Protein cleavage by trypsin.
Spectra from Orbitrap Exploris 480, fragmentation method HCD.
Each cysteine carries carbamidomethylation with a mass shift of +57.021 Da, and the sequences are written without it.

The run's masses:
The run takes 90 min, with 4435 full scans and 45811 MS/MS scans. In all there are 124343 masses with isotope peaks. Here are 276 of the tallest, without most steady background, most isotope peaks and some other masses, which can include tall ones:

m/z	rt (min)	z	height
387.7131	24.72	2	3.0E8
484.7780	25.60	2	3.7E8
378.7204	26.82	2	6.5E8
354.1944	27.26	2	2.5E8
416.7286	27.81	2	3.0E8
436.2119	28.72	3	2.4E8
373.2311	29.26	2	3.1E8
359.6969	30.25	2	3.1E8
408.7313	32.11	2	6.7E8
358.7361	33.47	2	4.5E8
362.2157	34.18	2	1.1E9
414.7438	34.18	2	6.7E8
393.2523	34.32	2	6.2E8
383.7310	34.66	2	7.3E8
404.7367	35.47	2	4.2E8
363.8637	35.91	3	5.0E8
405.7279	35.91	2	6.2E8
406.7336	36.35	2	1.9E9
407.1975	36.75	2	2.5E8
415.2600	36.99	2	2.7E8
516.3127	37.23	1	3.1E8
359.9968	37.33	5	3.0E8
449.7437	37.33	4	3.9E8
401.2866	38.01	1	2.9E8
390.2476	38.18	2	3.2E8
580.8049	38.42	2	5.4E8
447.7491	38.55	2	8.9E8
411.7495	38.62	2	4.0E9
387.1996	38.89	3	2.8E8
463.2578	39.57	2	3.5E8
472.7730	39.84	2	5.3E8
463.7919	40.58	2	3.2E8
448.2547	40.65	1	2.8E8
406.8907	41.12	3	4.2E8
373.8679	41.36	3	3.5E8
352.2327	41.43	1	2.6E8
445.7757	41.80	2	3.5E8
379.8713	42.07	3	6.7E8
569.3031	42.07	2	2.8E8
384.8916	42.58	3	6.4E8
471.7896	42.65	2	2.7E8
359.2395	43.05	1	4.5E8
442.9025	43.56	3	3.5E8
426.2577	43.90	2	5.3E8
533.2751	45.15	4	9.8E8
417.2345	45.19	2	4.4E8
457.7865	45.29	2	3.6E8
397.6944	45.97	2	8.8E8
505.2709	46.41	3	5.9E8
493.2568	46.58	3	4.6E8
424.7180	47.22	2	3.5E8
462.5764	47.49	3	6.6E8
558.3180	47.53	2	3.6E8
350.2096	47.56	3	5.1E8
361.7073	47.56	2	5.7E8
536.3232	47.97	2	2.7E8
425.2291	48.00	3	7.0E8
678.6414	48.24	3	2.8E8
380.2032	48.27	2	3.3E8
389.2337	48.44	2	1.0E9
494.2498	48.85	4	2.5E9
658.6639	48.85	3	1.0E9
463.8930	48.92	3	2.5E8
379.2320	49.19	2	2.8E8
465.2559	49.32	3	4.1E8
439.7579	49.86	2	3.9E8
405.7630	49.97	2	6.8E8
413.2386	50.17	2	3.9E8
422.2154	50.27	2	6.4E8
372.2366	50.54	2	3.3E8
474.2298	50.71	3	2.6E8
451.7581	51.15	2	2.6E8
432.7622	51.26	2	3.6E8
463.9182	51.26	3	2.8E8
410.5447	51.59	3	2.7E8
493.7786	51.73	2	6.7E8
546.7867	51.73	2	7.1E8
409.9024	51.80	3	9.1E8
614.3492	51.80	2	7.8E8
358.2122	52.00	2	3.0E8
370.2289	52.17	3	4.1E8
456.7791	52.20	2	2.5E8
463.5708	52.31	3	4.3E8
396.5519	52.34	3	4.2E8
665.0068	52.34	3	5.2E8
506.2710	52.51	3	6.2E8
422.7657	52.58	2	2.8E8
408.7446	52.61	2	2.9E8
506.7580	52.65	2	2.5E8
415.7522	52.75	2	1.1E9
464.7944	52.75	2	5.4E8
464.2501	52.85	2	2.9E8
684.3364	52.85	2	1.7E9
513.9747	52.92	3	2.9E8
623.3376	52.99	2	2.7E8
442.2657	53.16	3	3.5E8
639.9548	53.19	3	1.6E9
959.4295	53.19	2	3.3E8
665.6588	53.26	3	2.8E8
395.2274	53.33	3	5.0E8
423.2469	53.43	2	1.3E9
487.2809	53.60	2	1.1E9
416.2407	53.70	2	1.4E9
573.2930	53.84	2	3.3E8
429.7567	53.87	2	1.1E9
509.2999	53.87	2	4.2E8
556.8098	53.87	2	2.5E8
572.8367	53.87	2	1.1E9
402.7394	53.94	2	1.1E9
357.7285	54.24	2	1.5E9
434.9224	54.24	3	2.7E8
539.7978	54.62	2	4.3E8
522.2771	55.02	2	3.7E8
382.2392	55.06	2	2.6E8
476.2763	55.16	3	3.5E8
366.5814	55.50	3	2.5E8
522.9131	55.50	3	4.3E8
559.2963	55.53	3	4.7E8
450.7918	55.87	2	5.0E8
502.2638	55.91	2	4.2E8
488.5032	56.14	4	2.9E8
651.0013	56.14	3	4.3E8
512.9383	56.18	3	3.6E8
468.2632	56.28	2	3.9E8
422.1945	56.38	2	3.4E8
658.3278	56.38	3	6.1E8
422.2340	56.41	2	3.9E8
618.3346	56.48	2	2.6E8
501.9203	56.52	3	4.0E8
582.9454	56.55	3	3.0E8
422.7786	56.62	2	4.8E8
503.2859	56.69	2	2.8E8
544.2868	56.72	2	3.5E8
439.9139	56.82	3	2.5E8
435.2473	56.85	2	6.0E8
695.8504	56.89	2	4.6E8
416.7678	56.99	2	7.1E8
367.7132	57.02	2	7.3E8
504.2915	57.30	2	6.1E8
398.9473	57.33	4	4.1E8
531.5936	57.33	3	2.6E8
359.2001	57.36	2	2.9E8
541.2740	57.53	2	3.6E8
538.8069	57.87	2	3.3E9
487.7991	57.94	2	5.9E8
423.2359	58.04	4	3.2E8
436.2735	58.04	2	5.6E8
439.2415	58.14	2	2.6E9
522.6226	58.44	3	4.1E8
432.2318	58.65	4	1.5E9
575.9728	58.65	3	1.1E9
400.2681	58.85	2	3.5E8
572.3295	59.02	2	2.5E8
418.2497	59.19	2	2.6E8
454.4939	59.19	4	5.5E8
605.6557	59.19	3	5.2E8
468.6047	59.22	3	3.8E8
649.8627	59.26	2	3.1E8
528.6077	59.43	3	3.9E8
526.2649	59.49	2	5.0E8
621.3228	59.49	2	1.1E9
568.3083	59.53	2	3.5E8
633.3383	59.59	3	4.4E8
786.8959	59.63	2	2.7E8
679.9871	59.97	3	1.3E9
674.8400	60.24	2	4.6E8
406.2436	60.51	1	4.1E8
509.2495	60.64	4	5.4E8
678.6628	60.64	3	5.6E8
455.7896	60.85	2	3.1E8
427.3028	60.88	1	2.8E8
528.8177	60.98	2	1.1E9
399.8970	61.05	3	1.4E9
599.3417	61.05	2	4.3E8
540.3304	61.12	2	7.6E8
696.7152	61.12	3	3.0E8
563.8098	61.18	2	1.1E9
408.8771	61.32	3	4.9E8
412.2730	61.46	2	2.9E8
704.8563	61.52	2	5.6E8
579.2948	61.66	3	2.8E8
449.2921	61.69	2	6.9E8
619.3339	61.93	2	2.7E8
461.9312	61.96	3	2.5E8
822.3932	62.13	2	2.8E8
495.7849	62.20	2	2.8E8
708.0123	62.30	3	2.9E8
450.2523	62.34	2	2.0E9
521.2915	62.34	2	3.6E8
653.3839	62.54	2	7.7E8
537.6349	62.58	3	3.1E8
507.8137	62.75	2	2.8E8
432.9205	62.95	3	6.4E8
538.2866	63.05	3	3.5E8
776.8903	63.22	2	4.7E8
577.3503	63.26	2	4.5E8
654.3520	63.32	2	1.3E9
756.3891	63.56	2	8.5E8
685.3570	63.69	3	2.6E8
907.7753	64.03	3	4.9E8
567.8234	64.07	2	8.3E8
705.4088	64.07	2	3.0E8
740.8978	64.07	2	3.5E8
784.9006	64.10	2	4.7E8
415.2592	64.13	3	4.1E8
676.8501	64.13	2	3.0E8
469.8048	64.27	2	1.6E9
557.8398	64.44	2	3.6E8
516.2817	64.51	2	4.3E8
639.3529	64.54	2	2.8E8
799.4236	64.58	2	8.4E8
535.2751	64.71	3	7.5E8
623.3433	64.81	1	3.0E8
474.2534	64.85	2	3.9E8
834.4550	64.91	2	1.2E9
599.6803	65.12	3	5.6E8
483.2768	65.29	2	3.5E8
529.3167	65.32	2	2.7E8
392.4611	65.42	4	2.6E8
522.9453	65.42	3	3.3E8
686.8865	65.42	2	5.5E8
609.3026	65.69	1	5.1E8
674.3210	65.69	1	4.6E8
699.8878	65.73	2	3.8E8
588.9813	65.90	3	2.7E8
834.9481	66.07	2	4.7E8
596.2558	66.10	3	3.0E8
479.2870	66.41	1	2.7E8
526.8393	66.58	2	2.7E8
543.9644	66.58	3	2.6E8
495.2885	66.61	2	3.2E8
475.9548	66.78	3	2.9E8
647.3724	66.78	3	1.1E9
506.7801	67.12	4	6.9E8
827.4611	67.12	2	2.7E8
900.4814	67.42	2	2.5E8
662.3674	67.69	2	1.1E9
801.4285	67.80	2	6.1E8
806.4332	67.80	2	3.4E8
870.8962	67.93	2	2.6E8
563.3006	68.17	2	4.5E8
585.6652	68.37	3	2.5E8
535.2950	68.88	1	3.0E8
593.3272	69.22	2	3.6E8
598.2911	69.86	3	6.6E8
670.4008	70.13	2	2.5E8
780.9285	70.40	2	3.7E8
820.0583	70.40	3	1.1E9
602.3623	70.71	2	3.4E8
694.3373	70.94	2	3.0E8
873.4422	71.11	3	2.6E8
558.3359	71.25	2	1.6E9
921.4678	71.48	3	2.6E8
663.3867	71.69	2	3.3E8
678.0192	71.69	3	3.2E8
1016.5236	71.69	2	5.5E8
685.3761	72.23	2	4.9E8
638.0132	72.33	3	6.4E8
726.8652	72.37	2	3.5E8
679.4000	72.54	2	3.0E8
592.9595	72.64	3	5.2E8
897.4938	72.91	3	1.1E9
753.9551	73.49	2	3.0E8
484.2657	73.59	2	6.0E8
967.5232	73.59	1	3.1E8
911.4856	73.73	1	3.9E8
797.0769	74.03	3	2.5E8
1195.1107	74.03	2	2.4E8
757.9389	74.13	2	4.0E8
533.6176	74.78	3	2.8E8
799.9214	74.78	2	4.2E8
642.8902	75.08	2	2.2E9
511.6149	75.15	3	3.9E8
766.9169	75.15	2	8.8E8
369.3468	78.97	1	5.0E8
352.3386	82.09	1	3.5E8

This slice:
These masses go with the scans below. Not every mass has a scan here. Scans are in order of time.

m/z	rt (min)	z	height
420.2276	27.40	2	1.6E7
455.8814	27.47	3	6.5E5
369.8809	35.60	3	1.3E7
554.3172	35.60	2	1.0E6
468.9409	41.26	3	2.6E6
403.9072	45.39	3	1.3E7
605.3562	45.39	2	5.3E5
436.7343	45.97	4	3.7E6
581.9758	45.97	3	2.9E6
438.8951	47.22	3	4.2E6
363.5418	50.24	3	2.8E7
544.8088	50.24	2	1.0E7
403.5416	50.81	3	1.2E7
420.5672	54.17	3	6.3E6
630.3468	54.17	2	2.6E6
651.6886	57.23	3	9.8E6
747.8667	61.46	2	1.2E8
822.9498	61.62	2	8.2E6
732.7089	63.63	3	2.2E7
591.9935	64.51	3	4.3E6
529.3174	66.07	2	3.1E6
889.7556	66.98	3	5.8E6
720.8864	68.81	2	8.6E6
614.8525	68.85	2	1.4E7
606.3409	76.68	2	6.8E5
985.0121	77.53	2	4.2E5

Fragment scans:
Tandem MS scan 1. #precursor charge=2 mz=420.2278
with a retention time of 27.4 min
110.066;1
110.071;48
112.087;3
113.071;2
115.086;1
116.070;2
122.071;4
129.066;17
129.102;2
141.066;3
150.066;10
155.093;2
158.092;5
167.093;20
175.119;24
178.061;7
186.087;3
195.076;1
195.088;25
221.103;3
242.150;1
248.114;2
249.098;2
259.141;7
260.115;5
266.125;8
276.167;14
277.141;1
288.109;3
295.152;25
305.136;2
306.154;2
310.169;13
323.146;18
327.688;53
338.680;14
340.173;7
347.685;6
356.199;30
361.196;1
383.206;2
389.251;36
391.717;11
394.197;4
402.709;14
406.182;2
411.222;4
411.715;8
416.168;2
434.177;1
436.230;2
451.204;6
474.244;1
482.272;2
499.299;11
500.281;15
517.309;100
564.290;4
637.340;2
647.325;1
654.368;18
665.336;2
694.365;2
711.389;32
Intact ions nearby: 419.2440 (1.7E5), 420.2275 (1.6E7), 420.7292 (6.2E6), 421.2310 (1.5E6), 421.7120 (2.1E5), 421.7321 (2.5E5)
Labelled peaks:
- y(1) +R, 175.119
- y(2) +T, 276.167
- y(3) +L, 389.251
- y(4) +Q, 517.309
- y(5) +H, 654.368
- y(5) 2+, 327.688
- y(6) +G, 711.389
- y(6) 2+, 356.199
- y(7) 2+ +A, 391.717
- b(2) +GA, 129.066
- b(3) +G, 186.087
- b(4) +H, 323.146
- b(5) +Q, 451.204
- b(6) +L, 564.290
- b(7) +T, 665.336
- y(2)-NH3, 259.141
- y(4)-H2O, 499.299
- y(4)-NH3, 500.281
- y(5)-NH3, 637.340
- y(6)-NH3, 694.365
- y(6)-NH3 2+, 347.685
- y(7)-NH3 2+, 383.206
- b(4)-H2O, 305.136
- b(5)-NH3, 434.177
- b(7)-H2O, 647.325
- a(3), 158.092
- a(4), 295.152
- precursor-H2O 2+, 411.222
- precursor-NH3 2+, 411.715
- internal GH-CO, 167.093
- internal GH, 195.088
- internal QL, 242.150
- internal HQ, 266.125
- internal GHQL, 436.230
- H immonium, 110.071
- R-NH3 immonium, 112.087
Candidate: GAGHQLTR
Confidence: 99%

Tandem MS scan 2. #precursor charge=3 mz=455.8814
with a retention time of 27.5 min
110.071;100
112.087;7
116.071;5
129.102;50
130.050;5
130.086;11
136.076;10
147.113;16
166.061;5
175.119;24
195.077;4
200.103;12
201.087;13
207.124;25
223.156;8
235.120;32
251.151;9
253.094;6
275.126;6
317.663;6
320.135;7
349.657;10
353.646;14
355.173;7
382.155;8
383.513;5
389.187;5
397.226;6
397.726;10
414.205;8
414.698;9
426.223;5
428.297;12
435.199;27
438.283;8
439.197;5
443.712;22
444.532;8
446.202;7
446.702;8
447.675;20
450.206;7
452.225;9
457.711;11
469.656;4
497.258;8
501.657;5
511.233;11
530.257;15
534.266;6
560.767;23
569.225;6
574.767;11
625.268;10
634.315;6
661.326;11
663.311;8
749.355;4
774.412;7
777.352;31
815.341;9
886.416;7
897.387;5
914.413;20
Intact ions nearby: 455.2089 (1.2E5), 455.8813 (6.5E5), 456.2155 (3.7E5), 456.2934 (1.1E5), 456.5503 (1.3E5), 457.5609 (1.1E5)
Labelled peaks:
- y(3) +HQA, 355.173
- y(4) +P, 452.225
- b(4), 534.266
- b(5) +E, 663.311
- b(6) +N, 777.352
- b(7) +H, 914.413
- b(7) 2+, 457.711
- b(9) 2+ +PH, 574.767
- y(2)-H2O, 200.103
- y(2)-NH3, 201.087
- y(4)-NH3, 435.199
- y(7)-NH3, 815.341
- y(10)-NH3 2+, 625.268
- b(7)-NH3, 897.387
- a(6), 749.355
- a(7), 886.416
- precursor-NH3 3+, 450.206
- H immonium, 110.071
- R-NH3 immonium, 112.087
- Y immonium, 136.076
Candidate: VYRDENHPHQA
Confidence: 99%

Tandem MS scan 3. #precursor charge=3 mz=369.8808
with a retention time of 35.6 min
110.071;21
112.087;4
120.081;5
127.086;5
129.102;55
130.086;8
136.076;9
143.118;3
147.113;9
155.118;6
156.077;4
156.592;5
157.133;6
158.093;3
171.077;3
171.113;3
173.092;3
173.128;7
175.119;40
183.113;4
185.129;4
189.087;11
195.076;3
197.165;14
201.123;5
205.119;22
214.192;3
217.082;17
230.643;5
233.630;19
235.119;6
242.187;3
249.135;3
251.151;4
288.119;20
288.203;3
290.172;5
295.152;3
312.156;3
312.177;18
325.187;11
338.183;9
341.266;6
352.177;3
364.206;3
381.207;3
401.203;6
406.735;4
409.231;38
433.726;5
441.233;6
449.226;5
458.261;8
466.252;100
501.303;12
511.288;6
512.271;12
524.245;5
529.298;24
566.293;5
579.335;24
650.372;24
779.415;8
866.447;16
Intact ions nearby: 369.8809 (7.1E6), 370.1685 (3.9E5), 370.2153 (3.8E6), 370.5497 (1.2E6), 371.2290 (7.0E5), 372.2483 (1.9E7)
Labelled peaks:
- y(1) +R, 175.119
- y(2) +H, 312.177
- y(2) 2+, 156.592
- y(3) +P, 409.231
- y(3) 2+, 205.119
- y(4) +G, 466.252
- y(4) 2+, 233.630
- y(5) +L, 579.335
- y(5) 2+, 290.172
- y(6) +A, 650.372
- y(7) +E, 779.415
- y(8) +S, 866.447
- y(8) 2+, 433.726
- b(2) +KI, 242.187
- b(4) +SE, 458.261
- b(5) +A, 529.298
- y(1)-NH3, 158.093
- y(2)-NH3, 295.152
- y(4)-NH3, 449.226
- y(7)-H2O 2+, 381.207
- b(4)-NH3, 441.233
- b(5)-H2O, 511.288
- b(5)-NH3, 512.271
- a(2), 214.192
- a(5), 501.303
- precursor-NH3 3+, 364.206
- internal LG-CO, 143.118
- internal AL-CO, 157.133
- internal LG, 171.113
- internal IS-CO, 173.128
- internal IS-H2O, 183.113
- internal AL, 185.129
- internal SE-CO, 189.087
- internal IS, 201.123
- internal SE, 217.082
- internal PH, 235.119
- internal SEA, 288.119
- internal ISEA, 401.203
- H immonium, 110.071
- R-NH3 immonium, 112.087
Candidate: KISEALGPHR
Confidence: 99%

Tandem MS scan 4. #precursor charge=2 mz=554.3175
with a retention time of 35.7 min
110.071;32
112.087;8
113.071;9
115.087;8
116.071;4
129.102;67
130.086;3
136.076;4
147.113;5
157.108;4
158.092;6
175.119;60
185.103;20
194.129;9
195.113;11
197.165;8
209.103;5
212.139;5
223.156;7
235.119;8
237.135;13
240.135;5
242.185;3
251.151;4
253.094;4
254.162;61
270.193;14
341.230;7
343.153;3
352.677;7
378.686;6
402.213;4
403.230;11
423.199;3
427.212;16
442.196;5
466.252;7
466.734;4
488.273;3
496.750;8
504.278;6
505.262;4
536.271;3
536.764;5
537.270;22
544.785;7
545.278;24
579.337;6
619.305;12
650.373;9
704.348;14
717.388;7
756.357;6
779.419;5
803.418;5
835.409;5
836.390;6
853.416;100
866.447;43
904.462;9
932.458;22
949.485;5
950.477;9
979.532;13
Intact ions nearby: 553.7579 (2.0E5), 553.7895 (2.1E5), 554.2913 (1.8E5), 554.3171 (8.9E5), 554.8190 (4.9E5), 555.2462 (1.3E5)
Same neutral mass as scan 3, at another charge and at about the same time. Shared peaks include scan 3's b(2), y(1), y(4), y(5), y(6), y(7) and y(8).
Labelled peaks:
- y(1) +R, 175.119
- y(4) +GPH, 466.252
- y(5) +L, 579.337
- y(6) +A, 650.373
- y(7) +E, 779.419
- y(8) +S, 866.447
- y(9) +I, 979.532
- b(2) +KI, 242.185
- y(1)-H2O, 157.108
- y(1)-NH3, 158.092
- H immonium, 110.071
- R-NH3 immonium, 112.087
Candidate: KISEALGPHR
Confidence: 99%

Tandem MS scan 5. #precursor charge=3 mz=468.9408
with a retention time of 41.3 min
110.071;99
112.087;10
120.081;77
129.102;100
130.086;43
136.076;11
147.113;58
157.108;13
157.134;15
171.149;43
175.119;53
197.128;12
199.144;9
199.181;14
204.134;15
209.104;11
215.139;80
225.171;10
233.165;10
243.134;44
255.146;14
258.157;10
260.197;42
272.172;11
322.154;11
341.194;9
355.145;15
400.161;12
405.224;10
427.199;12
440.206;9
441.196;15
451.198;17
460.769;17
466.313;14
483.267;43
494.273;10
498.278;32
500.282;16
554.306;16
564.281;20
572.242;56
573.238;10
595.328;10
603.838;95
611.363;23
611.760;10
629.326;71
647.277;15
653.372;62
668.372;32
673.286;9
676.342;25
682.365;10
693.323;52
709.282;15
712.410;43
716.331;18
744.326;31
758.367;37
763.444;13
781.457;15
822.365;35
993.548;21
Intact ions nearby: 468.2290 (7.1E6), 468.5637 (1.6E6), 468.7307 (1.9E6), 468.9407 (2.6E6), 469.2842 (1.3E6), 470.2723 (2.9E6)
Labelled peaks:
- y(1) +R, 175.119
- y(2) +P, 272.172
- y(4) +PN, 483.267
- y(5) +A, 554.306
- y(6) +Q, 682.365
- y(9) +PIT, 993.548
- y(11) 2+ +GR, 603.838
- y(12) 2+ +V, 653.372
- b(2) +VV, 199.144
- y(1)-H2O, 157.108
- y(2)-NH3, 255.146
- y(11)-NH3 2+, 595.328
- a(2), 171.149
- R-NH3 immonium, 112.087
Candidate: VVGRPITQAPNPR
Confidence: 99%

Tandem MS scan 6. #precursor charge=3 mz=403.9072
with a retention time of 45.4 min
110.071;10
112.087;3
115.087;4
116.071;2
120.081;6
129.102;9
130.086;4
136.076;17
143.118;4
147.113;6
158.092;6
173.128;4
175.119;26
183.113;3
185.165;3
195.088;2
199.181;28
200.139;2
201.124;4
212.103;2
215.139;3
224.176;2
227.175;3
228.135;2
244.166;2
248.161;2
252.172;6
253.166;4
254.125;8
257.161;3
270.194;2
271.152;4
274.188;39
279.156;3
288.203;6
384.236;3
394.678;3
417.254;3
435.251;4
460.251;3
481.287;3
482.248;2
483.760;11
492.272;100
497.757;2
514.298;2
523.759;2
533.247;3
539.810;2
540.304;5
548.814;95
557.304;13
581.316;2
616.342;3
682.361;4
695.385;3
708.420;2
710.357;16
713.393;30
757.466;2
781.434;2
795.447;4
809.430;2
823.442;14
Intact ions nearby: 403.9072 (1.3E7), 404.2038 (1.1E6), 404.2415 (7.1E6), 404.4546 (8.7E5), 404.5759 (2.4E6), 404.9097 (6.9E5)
Labelled peaks:
- y(1) +R, 175.119
- y(2) +V, 274.188
- y(5) +NVE, 616.342
- y(6) +P, 713.393
- y(7) 2+ +R, 435.251
- y(8) 2+ +N, 492.272
- y(9) 2+ +L, 548.814
- b(2) +LL, 227.175
- b(6), 708.420
- y(1)-NH3, 158.092
- y(2)-NH3, 257.161
- y(6)-H2O, 695.385
- y(8)-NH3 2+, 483.760
- y(9)-H2O 2+, 539.810
- y(9)-NH3 2+, 540.304
- b(8)-NH3 2+, 460.251
- a(2), 199.181
- internal LN-CO, 200.139
- internal PN, 212.103
- internal LN, 228.135
- internal NR, 271.152
- internal LNR, 384.236
- internal LNRP, 481.287
- internal NRPN, 482.248
- R-NH3 immonium, 112.087
Candidate: LLNRPNVEVR
Confidence: 99%

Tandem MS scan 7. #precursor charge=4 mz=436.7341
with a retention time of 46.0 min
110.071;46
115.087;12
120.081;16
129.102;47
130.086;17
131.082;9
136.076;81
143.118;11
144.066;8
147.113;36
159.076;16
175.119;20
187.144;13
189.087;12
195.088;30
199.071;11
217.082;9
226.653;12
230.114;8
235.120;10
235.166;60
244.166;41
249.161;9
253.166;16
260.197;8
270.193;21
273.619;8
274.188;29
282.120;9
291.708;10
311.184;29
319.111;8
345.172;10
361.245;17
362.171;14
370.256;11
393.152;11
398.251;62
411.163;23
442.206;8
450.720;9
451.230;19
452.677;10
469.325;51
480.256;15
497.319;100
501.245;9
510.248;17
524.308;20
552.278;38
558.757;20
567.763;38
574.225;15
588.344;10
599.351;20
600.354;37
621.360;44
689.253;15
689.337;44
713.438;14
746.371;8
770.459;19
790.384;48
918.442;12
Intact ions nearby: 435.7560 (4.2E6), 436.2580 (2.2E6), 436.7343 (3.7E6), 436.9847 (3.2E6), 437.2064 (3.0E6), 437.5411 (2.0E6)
Labelled peaks:
- y(3) +FRE, 451.230
- y(4) +T, 552.278
- y(5) +H, 689.337
- y(5) 2+, 345.172
- y(6) +T, 790.384
- y(7) +Q, 918.442
- y(8) 2+ +T, 510.248
- y(9) 2+ +D, 567.763
- b(2) +LR, 270.193
- b(3) +Q, 398.251
- b(4) +V, 497.319
- b(4) 2+, 249.161
- y(7)-H2O 2+, 450.720
- y(8)-H2O 2+, 501.245
- y(9)-H2O 2+, 558.757
- b(2)-NH3, 253.166
- a(3), 370.256
- a(4), 469.325
- H immonium, 110.071
- F immonium, 120.081
Candidate: LRQVIDTQTHTFRE
Confidence: 99%

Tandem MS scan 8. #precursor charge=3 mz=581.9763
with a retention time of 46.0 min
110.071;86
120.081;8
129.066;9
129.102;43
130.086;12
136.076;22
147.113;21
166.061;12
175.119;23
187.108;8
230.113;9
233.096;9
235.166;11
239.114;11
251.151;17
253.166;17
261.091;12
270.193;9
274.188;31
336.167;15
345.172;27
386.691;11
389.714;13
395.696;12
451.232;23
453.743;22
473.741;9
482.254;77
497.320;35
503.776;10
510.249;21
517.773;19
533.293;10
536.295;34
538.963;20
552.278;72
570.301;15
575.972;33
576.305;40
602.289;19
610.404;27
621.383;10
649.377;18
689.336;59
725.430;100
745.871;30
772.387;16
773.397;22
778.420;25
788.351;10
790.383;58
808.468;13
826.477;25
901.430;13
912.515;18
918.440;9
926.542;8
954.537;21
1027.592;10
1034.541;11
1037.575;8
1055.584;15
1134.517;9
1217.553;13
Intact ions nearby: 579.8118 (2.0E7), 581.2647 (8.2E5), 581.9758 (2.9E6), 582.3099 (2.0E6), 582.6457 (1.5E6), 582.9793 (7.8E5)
The same neutral mass as scan 7, in a different charge state and at about the same time. The peaks in common include that scan's b(4), y(3), y(4), y(5), y(5) 2+, y(6), y(7) and y(8) 2+.
Labelled peaks:
- y(3) +FRE, 451.232
- y(4) +T, 552.278
- y(5) +H, 689.336
- y(5) 2+, 345.172
- y(6) +T, 790.383
- y(6) 2+, 395.696
- y(7) +Q, 918.440
- y(8) 2+ +T, 510.249
- y(9) +D, 1134.517
- b(2) +LR, 270.193
- b(4) +QV, 497.320
- b(5) +I, 610.404
- b(6) +D, 725.430
- b(7) +T, 826.477
- b(8) +Q, 954.537
- b(9) +T, 1055.584
- y(5)-H2O 2+, 336.167
- y(6)-H2O 2+, 386.691
- b(2)-NH3, 253.166
- b(7)-H2O, 808.468
- b(9)-H2O, 1037.575
- a(8), 926.542
- a(9), 1027.592
- precursor-H2O 3+, 575.972
- precursor-NH3 3+, 576.305
- internal TQ, 230.113
- internal TH, 239.114
- H immonium, 110.071
- F immonium, 120.081
Candidate: LRQVIDTQTHTFRE
Confidence: 99%

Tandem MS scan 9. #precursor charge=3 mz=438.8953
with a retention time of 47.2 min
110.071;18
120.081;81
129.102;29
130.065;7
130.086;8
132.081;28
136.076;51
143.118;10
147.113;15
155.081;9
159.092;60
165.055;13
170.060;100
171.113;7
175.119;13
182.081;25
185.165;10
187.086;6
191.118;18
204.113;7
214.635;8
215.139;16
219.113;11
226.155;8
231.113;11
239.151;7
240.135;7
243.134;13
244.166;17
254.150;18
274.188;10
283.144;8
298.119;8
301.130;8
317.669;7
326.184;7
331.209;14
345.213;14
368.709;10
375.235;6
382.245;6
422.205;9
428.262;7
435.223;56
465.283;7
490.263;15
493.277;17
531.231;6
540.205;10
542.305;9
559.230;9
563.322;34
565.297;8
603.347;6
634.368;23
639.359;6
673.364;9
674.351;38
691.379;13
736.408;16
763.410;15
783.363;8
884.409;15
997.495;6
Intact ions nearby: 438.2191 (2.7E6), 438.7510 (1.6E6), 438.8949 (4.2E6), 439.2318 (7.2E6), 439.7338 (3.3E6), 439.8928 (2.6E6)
Labelled peaks:
- y(1) +K, 147.113
- y(3) +PT, 345.213
- y(7), 783.363
- y(8) +T, 884.409
- y(9) +I, 997.495
- b(2) +FA, 219.113
- y(1)-H2O, 129.102
- y(1)-NH3, 130.086
- a(2), 191.118
- H immonium, 110.071
- F immonium, 120.081
Candidate: FAVITGHEDPTK
Confidence: 85%

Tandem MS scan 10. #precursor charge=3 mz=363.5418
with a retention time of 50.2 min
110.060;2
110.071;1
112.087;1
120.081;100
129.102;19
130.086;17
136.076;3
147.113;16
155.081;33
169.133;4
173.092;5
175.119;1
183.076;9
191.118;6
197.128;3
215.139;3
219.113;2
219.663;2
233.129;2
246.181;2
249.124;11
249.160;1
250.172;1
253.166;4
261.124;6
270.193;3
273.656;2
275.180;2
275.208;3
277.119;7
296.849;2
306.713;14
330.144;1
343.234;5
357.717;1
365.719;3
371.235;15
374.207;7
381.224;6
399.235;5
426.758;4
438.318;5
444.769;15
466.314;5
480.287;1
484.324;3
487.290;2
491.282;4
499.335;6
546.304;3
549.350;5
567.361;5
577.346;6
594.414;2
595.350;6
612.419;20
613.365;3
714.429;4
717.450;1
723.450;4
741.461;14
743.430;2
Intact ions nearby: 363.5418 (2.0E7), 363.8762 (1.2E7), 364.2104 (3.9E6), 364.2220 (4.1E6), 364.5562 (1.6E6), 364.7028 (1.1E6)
Labelled peaks:
- y(1) +K, 147.113
- y(2) +V, 246.181
- y(3) +P, 343.234
- y(4) +R, 499.335
- y(4) 2+, 250.172
- y(5) +L, 612.419
- y(5) 2+, 306.713
- y(6) +E, 741.461
- y(6) 2+, 371.235
- y(7) 2+ +F, 444.769
- y(7) 3+, 296.849
- y(8) 2+ +A, 480.287
- y(1)-H2O, 129.102
- y(1)-NH3, 130.086
- y(6)-H2O, 723.450
- b(2)-H2O, 183.076
- b(3)-H2O, 330.144
- a(2), 173.092
- internal PV-CO, 169.133
- internal AF-CO, 191.118
- internal PV, 197.128
- internal AF, 219.113
- internal FE-CO, 249.124
- internal LR, 270.193
- internal FE, 277.119
- internal ELR-H2O, 381.224
- internal ELR, 399.235
- internal LRPV, 466.314
- internal FELR, 546.304
- R-NH3 immonium, 112.087
- F immonium, 120.081
Candidate: EAFELRPVK
Confidence: 99%

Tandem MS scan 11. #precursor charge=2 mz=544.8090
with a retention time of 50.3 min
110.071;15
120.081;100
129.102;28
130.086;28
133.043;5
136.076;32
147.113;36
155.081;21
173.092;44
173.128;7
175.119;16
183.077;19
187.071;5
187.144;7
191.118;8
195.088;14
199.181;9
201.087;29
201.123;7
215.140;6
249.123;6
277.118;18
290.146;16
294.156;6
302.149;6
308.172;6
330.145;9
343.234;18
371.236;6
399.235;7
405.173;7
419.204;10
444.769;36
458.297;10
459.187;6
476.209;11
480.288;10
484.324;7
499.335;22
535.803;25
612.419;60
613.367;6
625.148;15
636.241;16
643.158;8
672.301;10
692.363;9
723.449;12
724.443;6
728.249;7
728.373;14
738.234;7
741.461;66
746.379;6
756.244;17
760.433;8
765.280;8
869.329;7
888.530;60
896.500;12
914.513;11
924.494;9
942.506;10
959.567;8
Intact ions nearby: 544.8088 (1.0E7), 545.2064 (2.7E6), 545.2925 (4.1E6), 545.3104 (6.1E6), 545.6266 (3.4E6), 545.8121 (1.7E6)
The same neutral mass as scan 10, at another charge and at about the same time. Recurring here: that scan's y(1), y(3), y(4), y(5), y(6), y(6) 2+, y(7) 2+ and y(8) 2+.
Labelled peaks:
- y(1) +K, 147.113
- y(3) +PV, 343.234
- y(4) +R, 499.335
- y(5) +L, 612.419
- y(6) +E, 741.461
- y(6) 2+, 371.236
- y(7) +F, 888.530
- y(7) 2+, 444.769
- y(8) +A, 959.567
- y(8) 2+, 480.288
- b(2) +EA, 201.087
- b(6), 746.379
- b(8) +PV, 942.506
- y(1)-H2O, 129.102
- y(1)-NH3, 130.086
- y(6)-H2O, 723.449
- b(2)-H2O, 183.077
- b(3)-H2O, 330.145
- b(4)-H2O, 459.187
- b(6)-H2O, 728.373
- b(8)-H2O, 924.494
- a(2), 173.092
- a(8), 914.513
- precursor-H2O 2+, 535.803
- internal FE-CO, 249.123
- internal FE, 277.118
- internal ELR, 399.235
- F immonium, 120.081
Candidate: EAFELRPVK
Confidence: 99%

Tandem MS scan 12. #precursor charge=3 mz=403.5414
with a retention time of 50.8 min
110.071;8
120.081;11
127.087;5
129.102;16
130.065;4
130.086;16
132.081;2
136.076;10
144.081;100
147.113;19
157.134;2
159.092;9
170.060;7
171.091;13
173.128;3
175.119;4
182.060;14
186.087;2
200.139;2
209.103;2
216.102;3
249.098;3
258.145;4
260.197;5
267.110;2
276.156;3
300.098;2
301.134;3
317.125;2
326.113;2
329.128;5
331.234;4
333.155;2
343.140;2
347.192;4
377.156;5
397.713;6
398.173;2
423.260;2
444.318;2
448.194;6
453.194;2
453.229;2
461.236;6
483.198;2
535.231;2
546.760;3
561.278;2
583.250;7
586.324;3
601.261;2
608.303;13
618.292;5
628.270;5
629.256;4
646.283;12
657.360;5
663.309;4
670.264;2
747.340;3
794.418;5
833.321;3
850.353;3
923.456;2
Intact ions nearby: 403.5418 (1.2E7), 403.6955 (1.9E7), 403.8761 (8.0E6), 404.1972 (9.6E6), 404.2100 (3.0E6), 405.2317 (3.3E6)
Labelled peaks:
- y(1) +K, 147.113
- y(2) +L, 260.197
- y(3) +Y, 423.260
- y(4) +Y, 586.324
- y(5) +A, 657.360
- y(6) +H, 794.418
- y(6) 2+, 397.713
- y(7) +E, 923.456
- y(1)-H2O, 129.102
- y(1)-NH3, 130.086
- y(7)-H2O 2+, 453.229
- y(8)-NH3 2+, 546.760
- internal AYY, 398.173
- internal HAYY, 535.231
- H immonium, 110.071
- Y immonium, 136.076
- W immonium, 159.092
Candidate: VWEHAYYLK
Confidence: 99%

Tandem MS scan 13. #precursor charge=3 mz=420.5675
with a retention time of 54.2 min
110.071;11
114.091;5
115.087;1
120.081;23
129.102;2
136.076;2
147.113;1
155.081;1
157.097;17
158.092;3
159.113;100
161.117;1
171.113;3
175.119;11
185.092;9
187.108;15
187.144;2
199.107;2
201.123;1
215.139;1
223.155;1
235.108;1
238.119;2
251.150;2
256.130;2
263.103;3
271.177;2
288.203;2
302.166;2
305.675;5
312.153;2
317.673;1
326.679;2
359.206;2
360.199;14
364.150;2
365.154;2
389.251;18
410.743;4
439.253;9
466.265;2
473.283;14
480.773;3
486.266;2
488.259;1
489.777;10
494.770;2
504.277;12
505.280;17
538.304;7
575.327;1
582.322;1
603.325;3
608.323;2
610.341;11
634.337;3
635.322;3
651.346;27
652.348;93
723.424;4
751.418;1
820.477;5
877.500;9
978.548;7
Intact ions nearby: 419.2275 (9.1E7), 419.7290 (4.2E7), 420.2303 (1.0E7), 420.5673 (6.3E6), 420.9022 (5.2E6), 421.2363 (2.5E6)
Labelled peaks:
- y(1) +R, 175.119
- y(4) +GGA, 360.199
- y(5) +I, 473.283
- y(6) +H, 610.341
- y(6) 2+, 305.675
- y(7) +L, 723.424
- y(8) +P, 820.477
- y(8) 2+, 410.743
- y(9) +G, 877.500
- y(9) 2+, 439.253
- y(10) +T, 978.548
- y(10) 2+, 489.777
- y(11) 2+ +P, 538.304
- y(11) 3+, 359.206
- b(2) +PS, 185.092
- y(1)-NH3, 158.092
- y(10)-H2O 2+, 480.773
- a(2), 157.097
- internal PTG-H2O, 238.119
- internal PTG, 256.130
- internal PTGPL, 466.265
- internal PLHIGG, 575.327
- internal PTGPLH, 603.325
- H immonium, 110.071
Candidate: PSPTGPLHIGGAR
Confidence: 99%

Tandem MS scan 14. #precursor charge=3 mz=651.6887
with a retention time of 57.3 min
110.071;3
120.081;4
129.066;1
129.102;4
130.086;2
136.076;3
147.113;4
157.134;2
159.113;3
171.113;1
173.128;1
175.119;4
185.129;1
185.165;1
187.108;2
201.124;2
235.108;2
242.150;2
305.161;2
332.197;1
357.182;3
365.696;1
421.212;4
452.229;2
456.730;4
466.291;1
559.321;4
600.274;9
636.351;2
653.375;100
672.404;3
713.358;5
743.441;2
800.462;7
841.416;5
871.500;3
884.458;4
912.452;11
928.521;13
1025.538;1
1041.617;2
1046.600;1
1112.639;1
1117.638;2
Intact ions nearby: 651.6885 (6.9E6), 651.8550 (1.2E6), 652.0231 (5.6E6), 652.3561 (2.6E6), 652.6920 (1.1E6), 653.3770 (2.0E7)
Labelled peaks:
- y(1) +K, 147.113
- y(3) 2+ +AV, 159.113
- y(5) +NQ, 559.321
- y(6) +L, 672.404
- y(7) +A, 743.441
- y(8) +G, 800.462
- y(9) +A, 871.500
- y(10) +G, 928.521
- y(12) +AI, 1112.639
- b(6), 600.274
- b(7) +L, 713.358
- b(7) 2+, 357.182
- b(8) +Q, 841.416
- b(8) 2+, 421.212
- b(9) +A, 912.452
- b(9) 2+, 456.730
- b(10) +I, 1025.538
- y(1)-H2O, 129.102
- y(1)-NH3, 130.086
- a(9), 884.458
- internal AIG, 242.150
Candidate: ERGGAELQAIGAGALNQAVK
Confidence: 99%

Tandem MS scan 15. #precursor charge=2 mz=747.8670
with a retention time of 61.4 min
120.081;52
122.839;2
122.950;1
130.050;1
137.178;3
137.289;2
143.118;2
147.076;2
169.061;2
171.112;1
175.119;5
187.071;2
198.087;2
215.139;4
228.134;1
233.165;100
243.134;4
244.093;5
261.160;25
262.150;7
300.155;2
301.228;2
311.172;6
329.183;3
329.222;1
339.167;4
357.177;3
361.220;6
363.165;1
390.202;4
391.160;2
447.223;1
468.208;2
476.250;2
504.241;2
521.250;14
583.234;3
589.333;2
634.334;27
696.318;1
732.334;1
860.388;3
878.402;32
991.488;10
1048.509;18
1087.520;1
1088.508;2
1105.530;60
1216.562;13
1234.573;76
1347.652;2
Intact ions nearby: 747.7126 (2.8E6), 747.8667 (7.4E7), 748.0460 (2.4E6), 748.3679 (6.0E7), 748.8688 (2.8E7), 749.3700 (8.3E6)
Labelled peaks:
- y(1) +R, 175.119
- y(2) +S, 262.150
- y(3) +V, 361.220
- y(4) +C, 521.250
- y(5) +L, 634.334
- y(7) +ED, 878.402
- y(8) +L, 991.488
- y(9) +G, 1048.509
- y(10) +G, 1105.530
- y(11) +E, 1234.573
- y(12) +I, 1347.652
- b(2) +FI, 261.160
- b(3) +E, 390.202
- b(4) +G, 447.223
- b(5) +G, 504.241
- y(6)-NH3, 732.334
- y(7)-H2O, 860.388
- y(10)-H2O, 1087.520
- y(10)-NH3, 1088.508
- y(11)-H2O, 1216.562
- a(2), 233.165
- a(5), 476.250
- internal GL-CO, 143.118
- internal EG-H2O, 169.061
- internal GL, 171.112
- internal EG, 187.071
- internal IE-CO, 215.139
- internal GGL, 228.134
- internal IE, 243.134
- internal EGG, 244.093
- internal IEG, 300.155
- internal IEGG, 357.177
- F immonium, 120.081
Candidate: FIEGGLEDLCVSR
Confidence: 99%

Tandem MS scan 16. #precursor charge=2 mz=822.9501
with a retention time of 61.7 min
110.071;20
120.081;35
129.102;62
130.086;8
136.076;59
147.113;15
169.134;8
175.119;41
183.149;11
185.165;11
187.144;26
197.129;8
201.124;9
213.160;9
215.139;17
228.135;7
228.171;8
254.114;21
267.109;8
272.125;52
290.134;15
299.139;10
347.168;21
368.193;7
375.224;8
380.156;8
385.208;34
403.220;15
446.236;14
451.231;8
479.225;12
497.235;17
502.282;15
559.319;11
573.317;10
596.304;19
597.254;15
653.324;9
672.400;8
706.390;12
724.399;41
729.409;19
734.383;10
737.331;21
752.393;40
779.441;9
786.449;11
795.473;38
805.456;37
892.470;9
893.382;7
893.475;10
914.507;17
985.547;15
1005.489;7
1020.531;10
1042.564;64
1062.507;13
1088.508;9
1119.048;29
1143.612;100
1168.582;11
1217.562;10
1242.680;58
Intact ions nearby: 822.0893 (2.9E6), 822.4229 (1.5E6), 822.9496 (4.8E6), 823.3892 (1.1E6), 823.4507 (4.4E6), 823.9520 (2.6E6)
Labelled peaks:
- y(1) +R, 175.119
- y(3) +GD, 347.168
- y(4) +V, 446.236
- y(5) +L, 559.319
- y(6) +L, 672.400
- y(7) +N, 786.449
- y(8) +Q, 914.507
- y(9) +A, 985.547
- y(10) +G, 1042.564
- y(11) +T, 1143.612
- y(12) +V, 1242.680
- y(15) 2+ +TTI, 779.441
- b(3) +STT, 290.134
- b(4) +I, 403.220
- b(5) +V, 502.282
- b(3)-H2O, 272.125
- b(4)-H2O, 385.208
- a(4), 375.224
Candidate: STTIVTGAQNLLVGDR
Confidence: 99%

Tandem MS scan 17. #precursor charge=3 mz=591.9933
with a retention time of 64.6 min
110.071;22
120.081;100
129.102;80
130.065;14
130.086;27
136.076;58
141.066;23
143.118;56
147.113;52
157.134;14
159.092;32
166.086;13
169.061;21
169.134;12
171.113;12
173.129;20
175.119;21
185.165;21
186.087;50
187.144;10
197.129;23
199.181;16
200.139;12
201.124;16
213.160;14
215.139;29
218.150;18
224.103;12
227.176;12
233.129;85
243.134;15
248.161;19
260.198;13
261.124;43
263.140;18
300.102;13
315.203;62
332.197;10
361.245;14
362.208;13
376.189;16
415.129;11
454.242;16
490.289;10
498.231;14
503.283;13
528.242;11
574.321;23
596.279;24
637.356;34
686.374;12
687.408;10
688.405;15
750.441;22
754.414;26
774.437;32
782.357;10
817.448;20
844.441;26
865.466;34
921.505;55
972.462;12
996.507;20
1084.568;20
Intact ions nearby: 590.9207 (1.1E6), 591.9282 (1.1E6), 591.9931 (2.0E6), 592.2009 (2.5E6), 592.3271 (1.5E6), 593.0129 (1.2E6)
Labelled peaks:
- y(1) +K, 147.113
- y(2) +A, 218.150
- y(3) +P, 315.203
- y(6) +EEI, 686.374
- y(8) +GT, 844.441
- b(2) +AK, 200.139
- b(6), 688.405
- b(7) +E, 817.448
- y(1)-H2O, 129.102
- y(1)-NH3, 130.086
- y(2)-NH3, 201.124
- internal DFL, 376.189
- F immonium, 120.081
Candidate: AKDFLLEIGTEEIPAK
Confidence: 99%

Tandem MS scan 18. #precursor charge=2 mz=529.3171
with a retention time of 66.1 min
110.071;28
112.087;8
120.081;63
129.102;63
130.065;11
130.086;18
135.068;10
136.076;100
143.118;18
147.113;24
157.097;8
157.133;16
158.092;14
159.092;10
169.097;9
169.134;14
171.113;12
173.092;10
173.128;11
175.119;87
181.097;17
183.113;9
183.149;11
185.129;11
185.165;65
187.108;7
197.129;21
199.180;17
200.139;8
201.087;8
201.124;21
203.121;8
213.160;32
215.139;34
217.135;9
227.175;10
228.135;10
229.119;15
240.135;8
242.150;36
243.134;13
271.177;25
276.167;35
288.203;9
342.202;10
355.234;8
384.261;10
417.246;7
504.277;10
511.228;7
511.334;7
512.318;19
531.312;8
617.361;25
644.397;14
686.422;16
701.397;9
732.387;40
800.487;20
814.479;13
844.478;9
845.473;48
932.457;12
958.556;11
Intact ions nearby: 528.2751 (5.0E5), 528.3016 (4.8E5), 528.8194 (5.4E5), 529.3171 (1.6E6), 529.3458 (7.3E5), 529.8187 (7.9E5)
Labelled peaks:
- y(1) +R, 175.119
- y(2) +T, 276.167
- y(4) +ID, 504.277
- y(5) +L, 617.361
- y(6) +D, 732.387
- y(7) +L, 845.473
- y(8) +L, 958.556
- b(2) +VL, 213.160
- y(1)-NH3, 158.092
- a(2), 185.165
- internal LLD, 342.202
- R-NH3 immonium, 112.087
Candidate: VLLDLIDTR
Confidence: 99%

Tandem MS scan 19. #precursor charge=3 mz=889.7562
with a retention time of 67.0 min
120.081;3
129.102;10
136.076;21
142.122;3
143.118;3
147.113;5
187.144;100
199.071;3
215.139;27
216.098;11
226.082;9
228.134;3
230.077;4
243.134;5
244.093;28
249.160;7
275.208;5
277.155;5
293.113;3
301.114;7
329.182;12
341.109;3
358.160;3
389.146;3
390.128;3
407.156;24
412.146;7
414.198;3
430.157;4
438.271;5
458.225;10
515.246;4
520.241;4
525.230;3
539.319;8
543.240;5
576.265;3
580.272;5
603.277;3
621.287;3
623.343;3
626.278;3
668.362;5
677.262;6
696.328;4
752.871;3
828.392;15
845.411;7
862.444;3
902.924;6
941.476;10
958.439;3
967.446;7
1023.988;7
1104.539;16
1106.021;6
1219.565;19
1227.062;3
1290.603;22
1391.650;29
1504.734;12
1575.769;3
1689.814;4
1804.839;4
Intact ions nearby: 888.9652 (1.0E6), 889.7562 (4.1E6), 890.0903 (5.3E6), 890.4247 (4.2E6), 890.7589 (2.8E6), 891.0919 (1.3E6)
Labelled peaks:
- y(1) +K, 147.113
- y(2) +K, 275.208
- y(3) +Y, 438.271
- y(4) +T, 539.319
- y(5) +E, 668.362
- y(6) +C, 828.392
- y(7) +L, 941.476
- y(8) +Y, 1104.539
- y(9) +D, 1219.565
- y(10) +A, 1290.603
- y(11) +T, 1391.650
- y(11) 2+, 696.328
- y(12) +L, 1504.734
- y(12) 2+, 752.871
- y(13) +A, 1575.769
- y(15) +GG, 1689.814
- y(15) 2+, 845.411
- y(16) +D, 1804.839
- y(16) 2+, 902.924
- y(17) 2+ +E, 967.446
- y(18) 2+ +L, 1023.988
- y(21) 2+ +NEY, 1227.062
- b(2) +TI, 215.139
- b(3) +N, 329.182
- b(4) +E, 458.225
- b(5) +Y, 621.287
- y(1)-H2O, 129.102
- y(17)-H2O 2+, 958.439
- b(5)-H2O, 603.277
- a(2), 187.144
- internal NE-CO, 216.098
- internal NE-H2O, 226.082
- internal IN, 228.134
- internal DGG, 230.077
- internal LE, 243.134
- internal NE, 244.093
- internal YL-CO, 249.160
- internal YL, 277.155
- internal EY, 293.113
- internal DGGA, 301.114
- internal LED, 358.160
- internal NEY-H2O, 389.146
- internal NEY, 407.156
- internal INEY, 520.241
- Y immonium, 136.076
Candidate: TINEYLEDGGALTADYLCETYKK
Confidence: 99%

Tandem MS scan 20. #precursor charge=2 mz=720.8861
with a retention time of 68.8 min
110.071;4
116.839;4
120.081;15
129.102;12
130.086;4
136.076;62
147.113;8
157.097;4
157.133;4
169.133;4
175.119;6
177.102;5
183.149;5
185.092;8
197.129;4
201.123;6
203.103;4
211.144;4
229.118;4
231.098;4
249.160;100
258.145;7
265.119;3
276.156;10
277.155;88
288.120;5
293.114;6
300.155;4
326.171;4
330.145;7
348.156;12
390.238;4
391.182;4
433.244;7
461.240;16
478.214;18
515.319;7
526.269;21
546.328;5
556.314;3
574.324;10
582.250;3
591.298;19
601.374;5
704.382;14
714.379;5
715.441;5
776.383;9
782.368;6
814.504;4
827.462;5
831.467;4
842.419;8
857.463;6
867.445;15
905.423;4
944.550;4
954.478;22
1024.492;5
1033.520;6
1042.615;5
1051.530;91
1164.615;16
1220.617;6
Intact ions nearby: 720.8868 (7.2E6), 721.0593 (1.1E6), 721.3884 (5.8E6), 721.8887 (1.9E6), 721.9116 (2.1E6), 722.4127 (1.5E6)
Labelled peaks:
- y(1) +K, 147.113
- y(2) +E, 276.156
- y(3) +D, 391.182
- y(4) +S, 478.214
- y(5) +L, 591.298
- y(6) +L, 704.382
- y(7) +Y, 867.445
- y(8) +S, 954.478
- y(9) +P, 1051.530
- y(9) 2+, 526.269
- y(10) +L, 1164.615
- b(2) +LY, 277.155
- b(3) +L, 390.238
- b(5) +PS, 574.324
- y(1)-H2O, 129.102
- y(1)-NH3, 130.086
- y(2)-H2O, 258.145
- y(9)-H2O, 1033.520
- b(5)-H2O, 556.314
- a(2), 249.160
- a(5), 546.328
- internal PS-CO, 157.097
- internal LP-CO, 183.149
- internal PS, 185.092
- internal LS, 201.123
- internal LP, 211.144
- internal PSY-H2O, 330.145
- internal PSY, 348.156
- internal YLPS, 461.240
- Y immonium, 136.076
Candidate: LYLPSYLLSDEK
Confidence: 99%
Apparently also in the isolation window: TKDQAGLIIPVEITVYEDR/3 at m/z 720.72, with y(1) 175.119, y(4) 582.250, b(7) 714.379, y(6) 782.368, b(8) 827.462, y(8) 1024.492, y(10) 1220.617

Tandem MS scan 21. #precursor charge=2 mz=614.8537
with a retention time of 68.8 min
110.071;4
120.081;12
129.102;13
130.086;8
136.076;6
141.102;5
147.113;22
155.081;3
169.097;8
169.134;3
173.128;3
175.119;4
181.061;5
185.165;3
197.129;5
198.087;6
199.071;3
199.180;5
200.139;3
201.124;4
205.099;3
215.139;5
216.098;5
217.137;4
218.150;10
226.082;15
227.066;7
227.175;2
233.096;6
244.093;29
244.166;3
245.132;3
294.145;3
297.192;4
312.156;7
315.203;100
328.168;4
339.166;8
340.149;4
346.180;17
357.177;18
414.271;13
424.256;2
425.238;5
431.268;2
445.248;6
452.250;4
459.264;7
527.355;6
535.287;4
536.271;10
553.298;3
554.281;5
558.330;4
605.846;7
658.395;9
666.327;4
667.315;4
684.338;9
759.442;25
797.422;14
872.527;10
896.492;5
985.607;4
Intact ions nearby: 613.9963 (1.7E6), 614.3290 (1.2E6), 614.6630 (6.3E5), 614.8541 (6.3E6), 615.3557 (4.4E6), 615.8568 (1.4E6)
Labelled peaks:
- y(1) +K, 147.113
- y(2) +A, 218.150
- y(3) +P, 315.203
- y(4) +V, 414.271
- y(5) +L, 527.355
- y(6) +M, 658.395
- y(7) +T, 759.442
- y(8) +I, 872.527
- y(9) +I, 985.607
- b(2) +QD, 244.093
- b(3) +I, 357.177
- y(1)-H2O, 129.102
- y(1)-NH3, 130.086
- y(2)-H2O, 200.139
- y(2)-NH3, 201.124
- y(3)-H2O, 297.192
- b(2)-H2O, 226.082
- b(2)-NH3, 227.066
- b(3)-H2O, 339.166
- b(3)-NH3, 340.149
- b(4)-H2O, 452.250
- b(5)-H2O, 553.298
- b(5)-NH3, 554.281
- b(6)-H2O, 684.338
- b(7)-H2O, 797.422
- b(8)-H2O, 896.492
- a(2), 216.098
- precursor-H2O 2+, 605.846
- internal PA-CO, 141.102
- internal PA, 169.097
- internal VP-CO, 169.134
- internal VP, 197.129
- internal II-CO, 199.180
- internal TM-CO, 205.099
- internal IT, 215.139
- internal ML-CO, 217.137
- internal II, 227.175
- internal TM, 233.096
- internal ML, 245.132
- internal ITM-H2O, 328.168
- internal ITM, 346.180
- internal TMLV, 445.248
- internal IITM, 459.264
Candidate: QDIITMLVPAK
Confidence: 99%

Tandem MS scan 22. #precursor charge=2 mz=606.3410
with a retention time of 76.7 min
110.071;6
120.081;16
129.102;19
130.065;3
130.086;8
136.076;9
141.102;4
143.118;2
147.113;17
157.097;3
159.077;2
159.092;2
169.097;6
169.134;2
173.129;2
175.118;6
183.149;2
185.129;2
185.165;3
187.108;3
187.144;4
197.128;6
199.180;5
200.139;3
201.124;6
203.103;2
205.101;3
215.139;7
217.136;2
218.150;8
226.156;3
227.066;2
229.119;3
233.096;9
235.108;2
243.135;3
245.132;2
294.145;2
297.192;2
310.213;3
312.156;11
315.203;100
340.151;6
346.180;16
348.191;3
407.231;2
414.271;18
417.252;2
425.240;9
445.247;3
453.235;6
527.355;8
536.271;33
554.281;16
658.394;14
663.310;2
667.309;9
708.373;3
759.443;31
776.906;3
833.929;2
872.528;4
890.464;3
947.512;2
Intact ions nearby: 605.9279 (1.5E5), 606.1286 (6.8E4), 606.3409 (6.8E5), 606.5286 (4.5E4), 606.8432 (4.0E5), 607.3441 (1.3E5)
Compared with scan 21, this peptide measures about 17.03 Da lighter. The peaks in common include scan 21's y(1), y(2), y(3), y(4), y(5), y(6), y(7) and y(8). Moved by the same mass: that scan's b(2) to 227.066, b(3) to 340.151.
Labelled peaks:
- y(1) +K, 147.113
- y(2) +A, 218.150
- y(3) +P, 315.203
- y(4) +V, 414.271
- y(5) +L, 527.355
- y(6) +M, 658.394
- y(7) +T, 759.443
- y(8) +I, 872.528
- b(2) +[-17.0265]-QD, 227.066
- b(3) +I, 340.151
- b(4) +I, 453.235
- b(5) +T, 554.281
- y(1)-H2O, 129.102
- y(1)-NH3, 130.086
- y(2)-H2O, 200.139
- y(2)-NH3, 201.124
- y(3)-H2O, 297.192
- b(5)-H2O, 536.271
- b(6)-H2O, 667.309
- a(3), 312.156
- a(4), 425.240
- internal PA-CO, 141.102
- internal PA, 169.097
- internal VP-CO, 169.134
- internal IT-CO, 187.144
- internal VP, 197.128
- internal TM-CO, 205.101
- internal IT, 215.139
- internal ML-CO, 217.136
- internal DI, 229.119
- internal TM, 233.096
- internal ML, 245.132
- internal LVP, 310.213
- internal ITM, 346.180
- internal TMLV, 445.247
Candidate: [-17.0265]-QDIITMLVPAK
Confidence: 99%

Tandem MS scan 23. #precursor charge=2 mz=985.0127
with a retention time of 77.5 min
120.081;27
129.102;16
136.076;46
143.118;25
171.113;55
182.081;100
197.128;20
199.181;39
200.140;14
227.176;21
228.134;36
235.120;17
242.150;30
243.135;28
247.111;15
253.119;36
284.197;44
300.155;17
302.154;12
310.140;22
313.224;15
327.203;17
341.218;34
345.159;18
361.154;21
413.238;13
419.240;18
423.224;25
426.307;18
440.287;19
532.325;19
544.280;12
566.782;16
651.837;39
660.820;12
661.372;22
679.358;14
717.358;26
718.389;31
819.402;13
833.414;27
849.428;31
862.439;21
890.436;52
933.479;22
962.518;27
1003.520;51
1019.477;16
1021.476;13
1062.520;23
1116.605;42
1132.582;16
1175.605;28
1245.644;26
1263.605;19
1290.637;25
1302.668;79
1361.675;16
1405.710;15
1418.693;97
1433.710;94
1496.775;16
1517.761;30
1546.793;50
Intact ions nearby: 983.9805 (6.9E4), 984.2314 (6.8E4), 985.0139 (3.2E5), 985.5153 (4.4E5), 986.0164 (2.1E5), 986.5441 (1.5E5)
Labelled peaks:
- y(1) +Y, 182.081
- y(2) +A, 253.119
- y(3) +G, 310.140
- y(4) +I, 423.224
- b(2) +GL, 171.113
- b(3) +L, 284.197
- b(4) +E, 413.238
- b(8), 819.402
- b(9) +A, 890.436
- b(10) +I, 1003.520
- b(11) +I, 1116.605
- b(12) +E, 1245.644
- b(13) +G, 1302.668
- b(13) 2+, 651.837
- b(14) +M, 1433.710
- b(14) 2+, 717.358
- b(15) +L, 1546.793
- a(2), 143.118
- a(9), 862.439
- a(14), 1405.710
- internal LL-CO, 199.181
- internal LL, 227.176
- internal PH, 235.120
- internal IGA, 242.150
- internal LE, 243.135
- internal LEG, 300.155
- internal GML, 302.154
- internal PHAI, 419.240
- internal PHAII, 532.325
- internal PHAIIE, 661.372
- Y immonium, 136.076
Candidate: GLLEGDPHAIIEGMLIGAY
Confidence: 99%

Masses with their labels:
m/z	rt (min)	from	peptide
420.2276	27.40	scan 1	GAGHQLTR
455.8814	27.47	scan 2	VYRDENHPHQA
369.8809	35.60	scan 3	KISEALGPHR
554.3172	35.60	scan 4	KISEALGPHR
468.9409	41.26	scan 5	VVGRPITQAPNPR
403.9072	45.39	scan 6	LLNRPNVEVR
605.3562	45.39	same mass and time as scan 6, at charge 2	LLNRPNVEVR
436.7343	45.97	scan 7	LRQVIDTQTHTFRE
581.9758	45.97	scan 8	LRQVIDTQTHTFRE
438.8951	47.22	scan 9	FAVITGHEDPTK
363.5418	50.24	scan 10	EAFELRPVK
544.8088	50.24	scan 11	EAFELRPVK
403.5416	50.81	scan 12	VWEHAYYLK
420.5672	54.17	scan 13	PSPTGPLHIGGAR
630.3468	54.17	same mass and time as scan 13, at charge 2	PSPTGPLHIGGAR
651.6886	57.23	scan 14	ERGGAELQAIGAGALNQAVK
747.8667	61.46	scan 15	FIEGGLEDLCVSR
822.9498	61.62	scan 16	STTIVTGAQNLLVGDR
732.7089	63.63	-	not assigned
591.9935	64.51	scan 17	AKDFLLEIGTEEIPAK
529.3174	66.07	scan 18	VLLDLIDTR
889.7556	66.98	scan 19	TINEYLEDGGALTADYLCETYKK
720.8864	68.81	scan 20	LYLPSYLLSDEK
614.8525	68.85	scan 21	QDIITMLVPAK
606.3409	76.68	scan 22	[-17.0265]-QDIITMLVPAK
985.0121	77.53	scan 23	GLLEGDPHAIIEGMLIGAY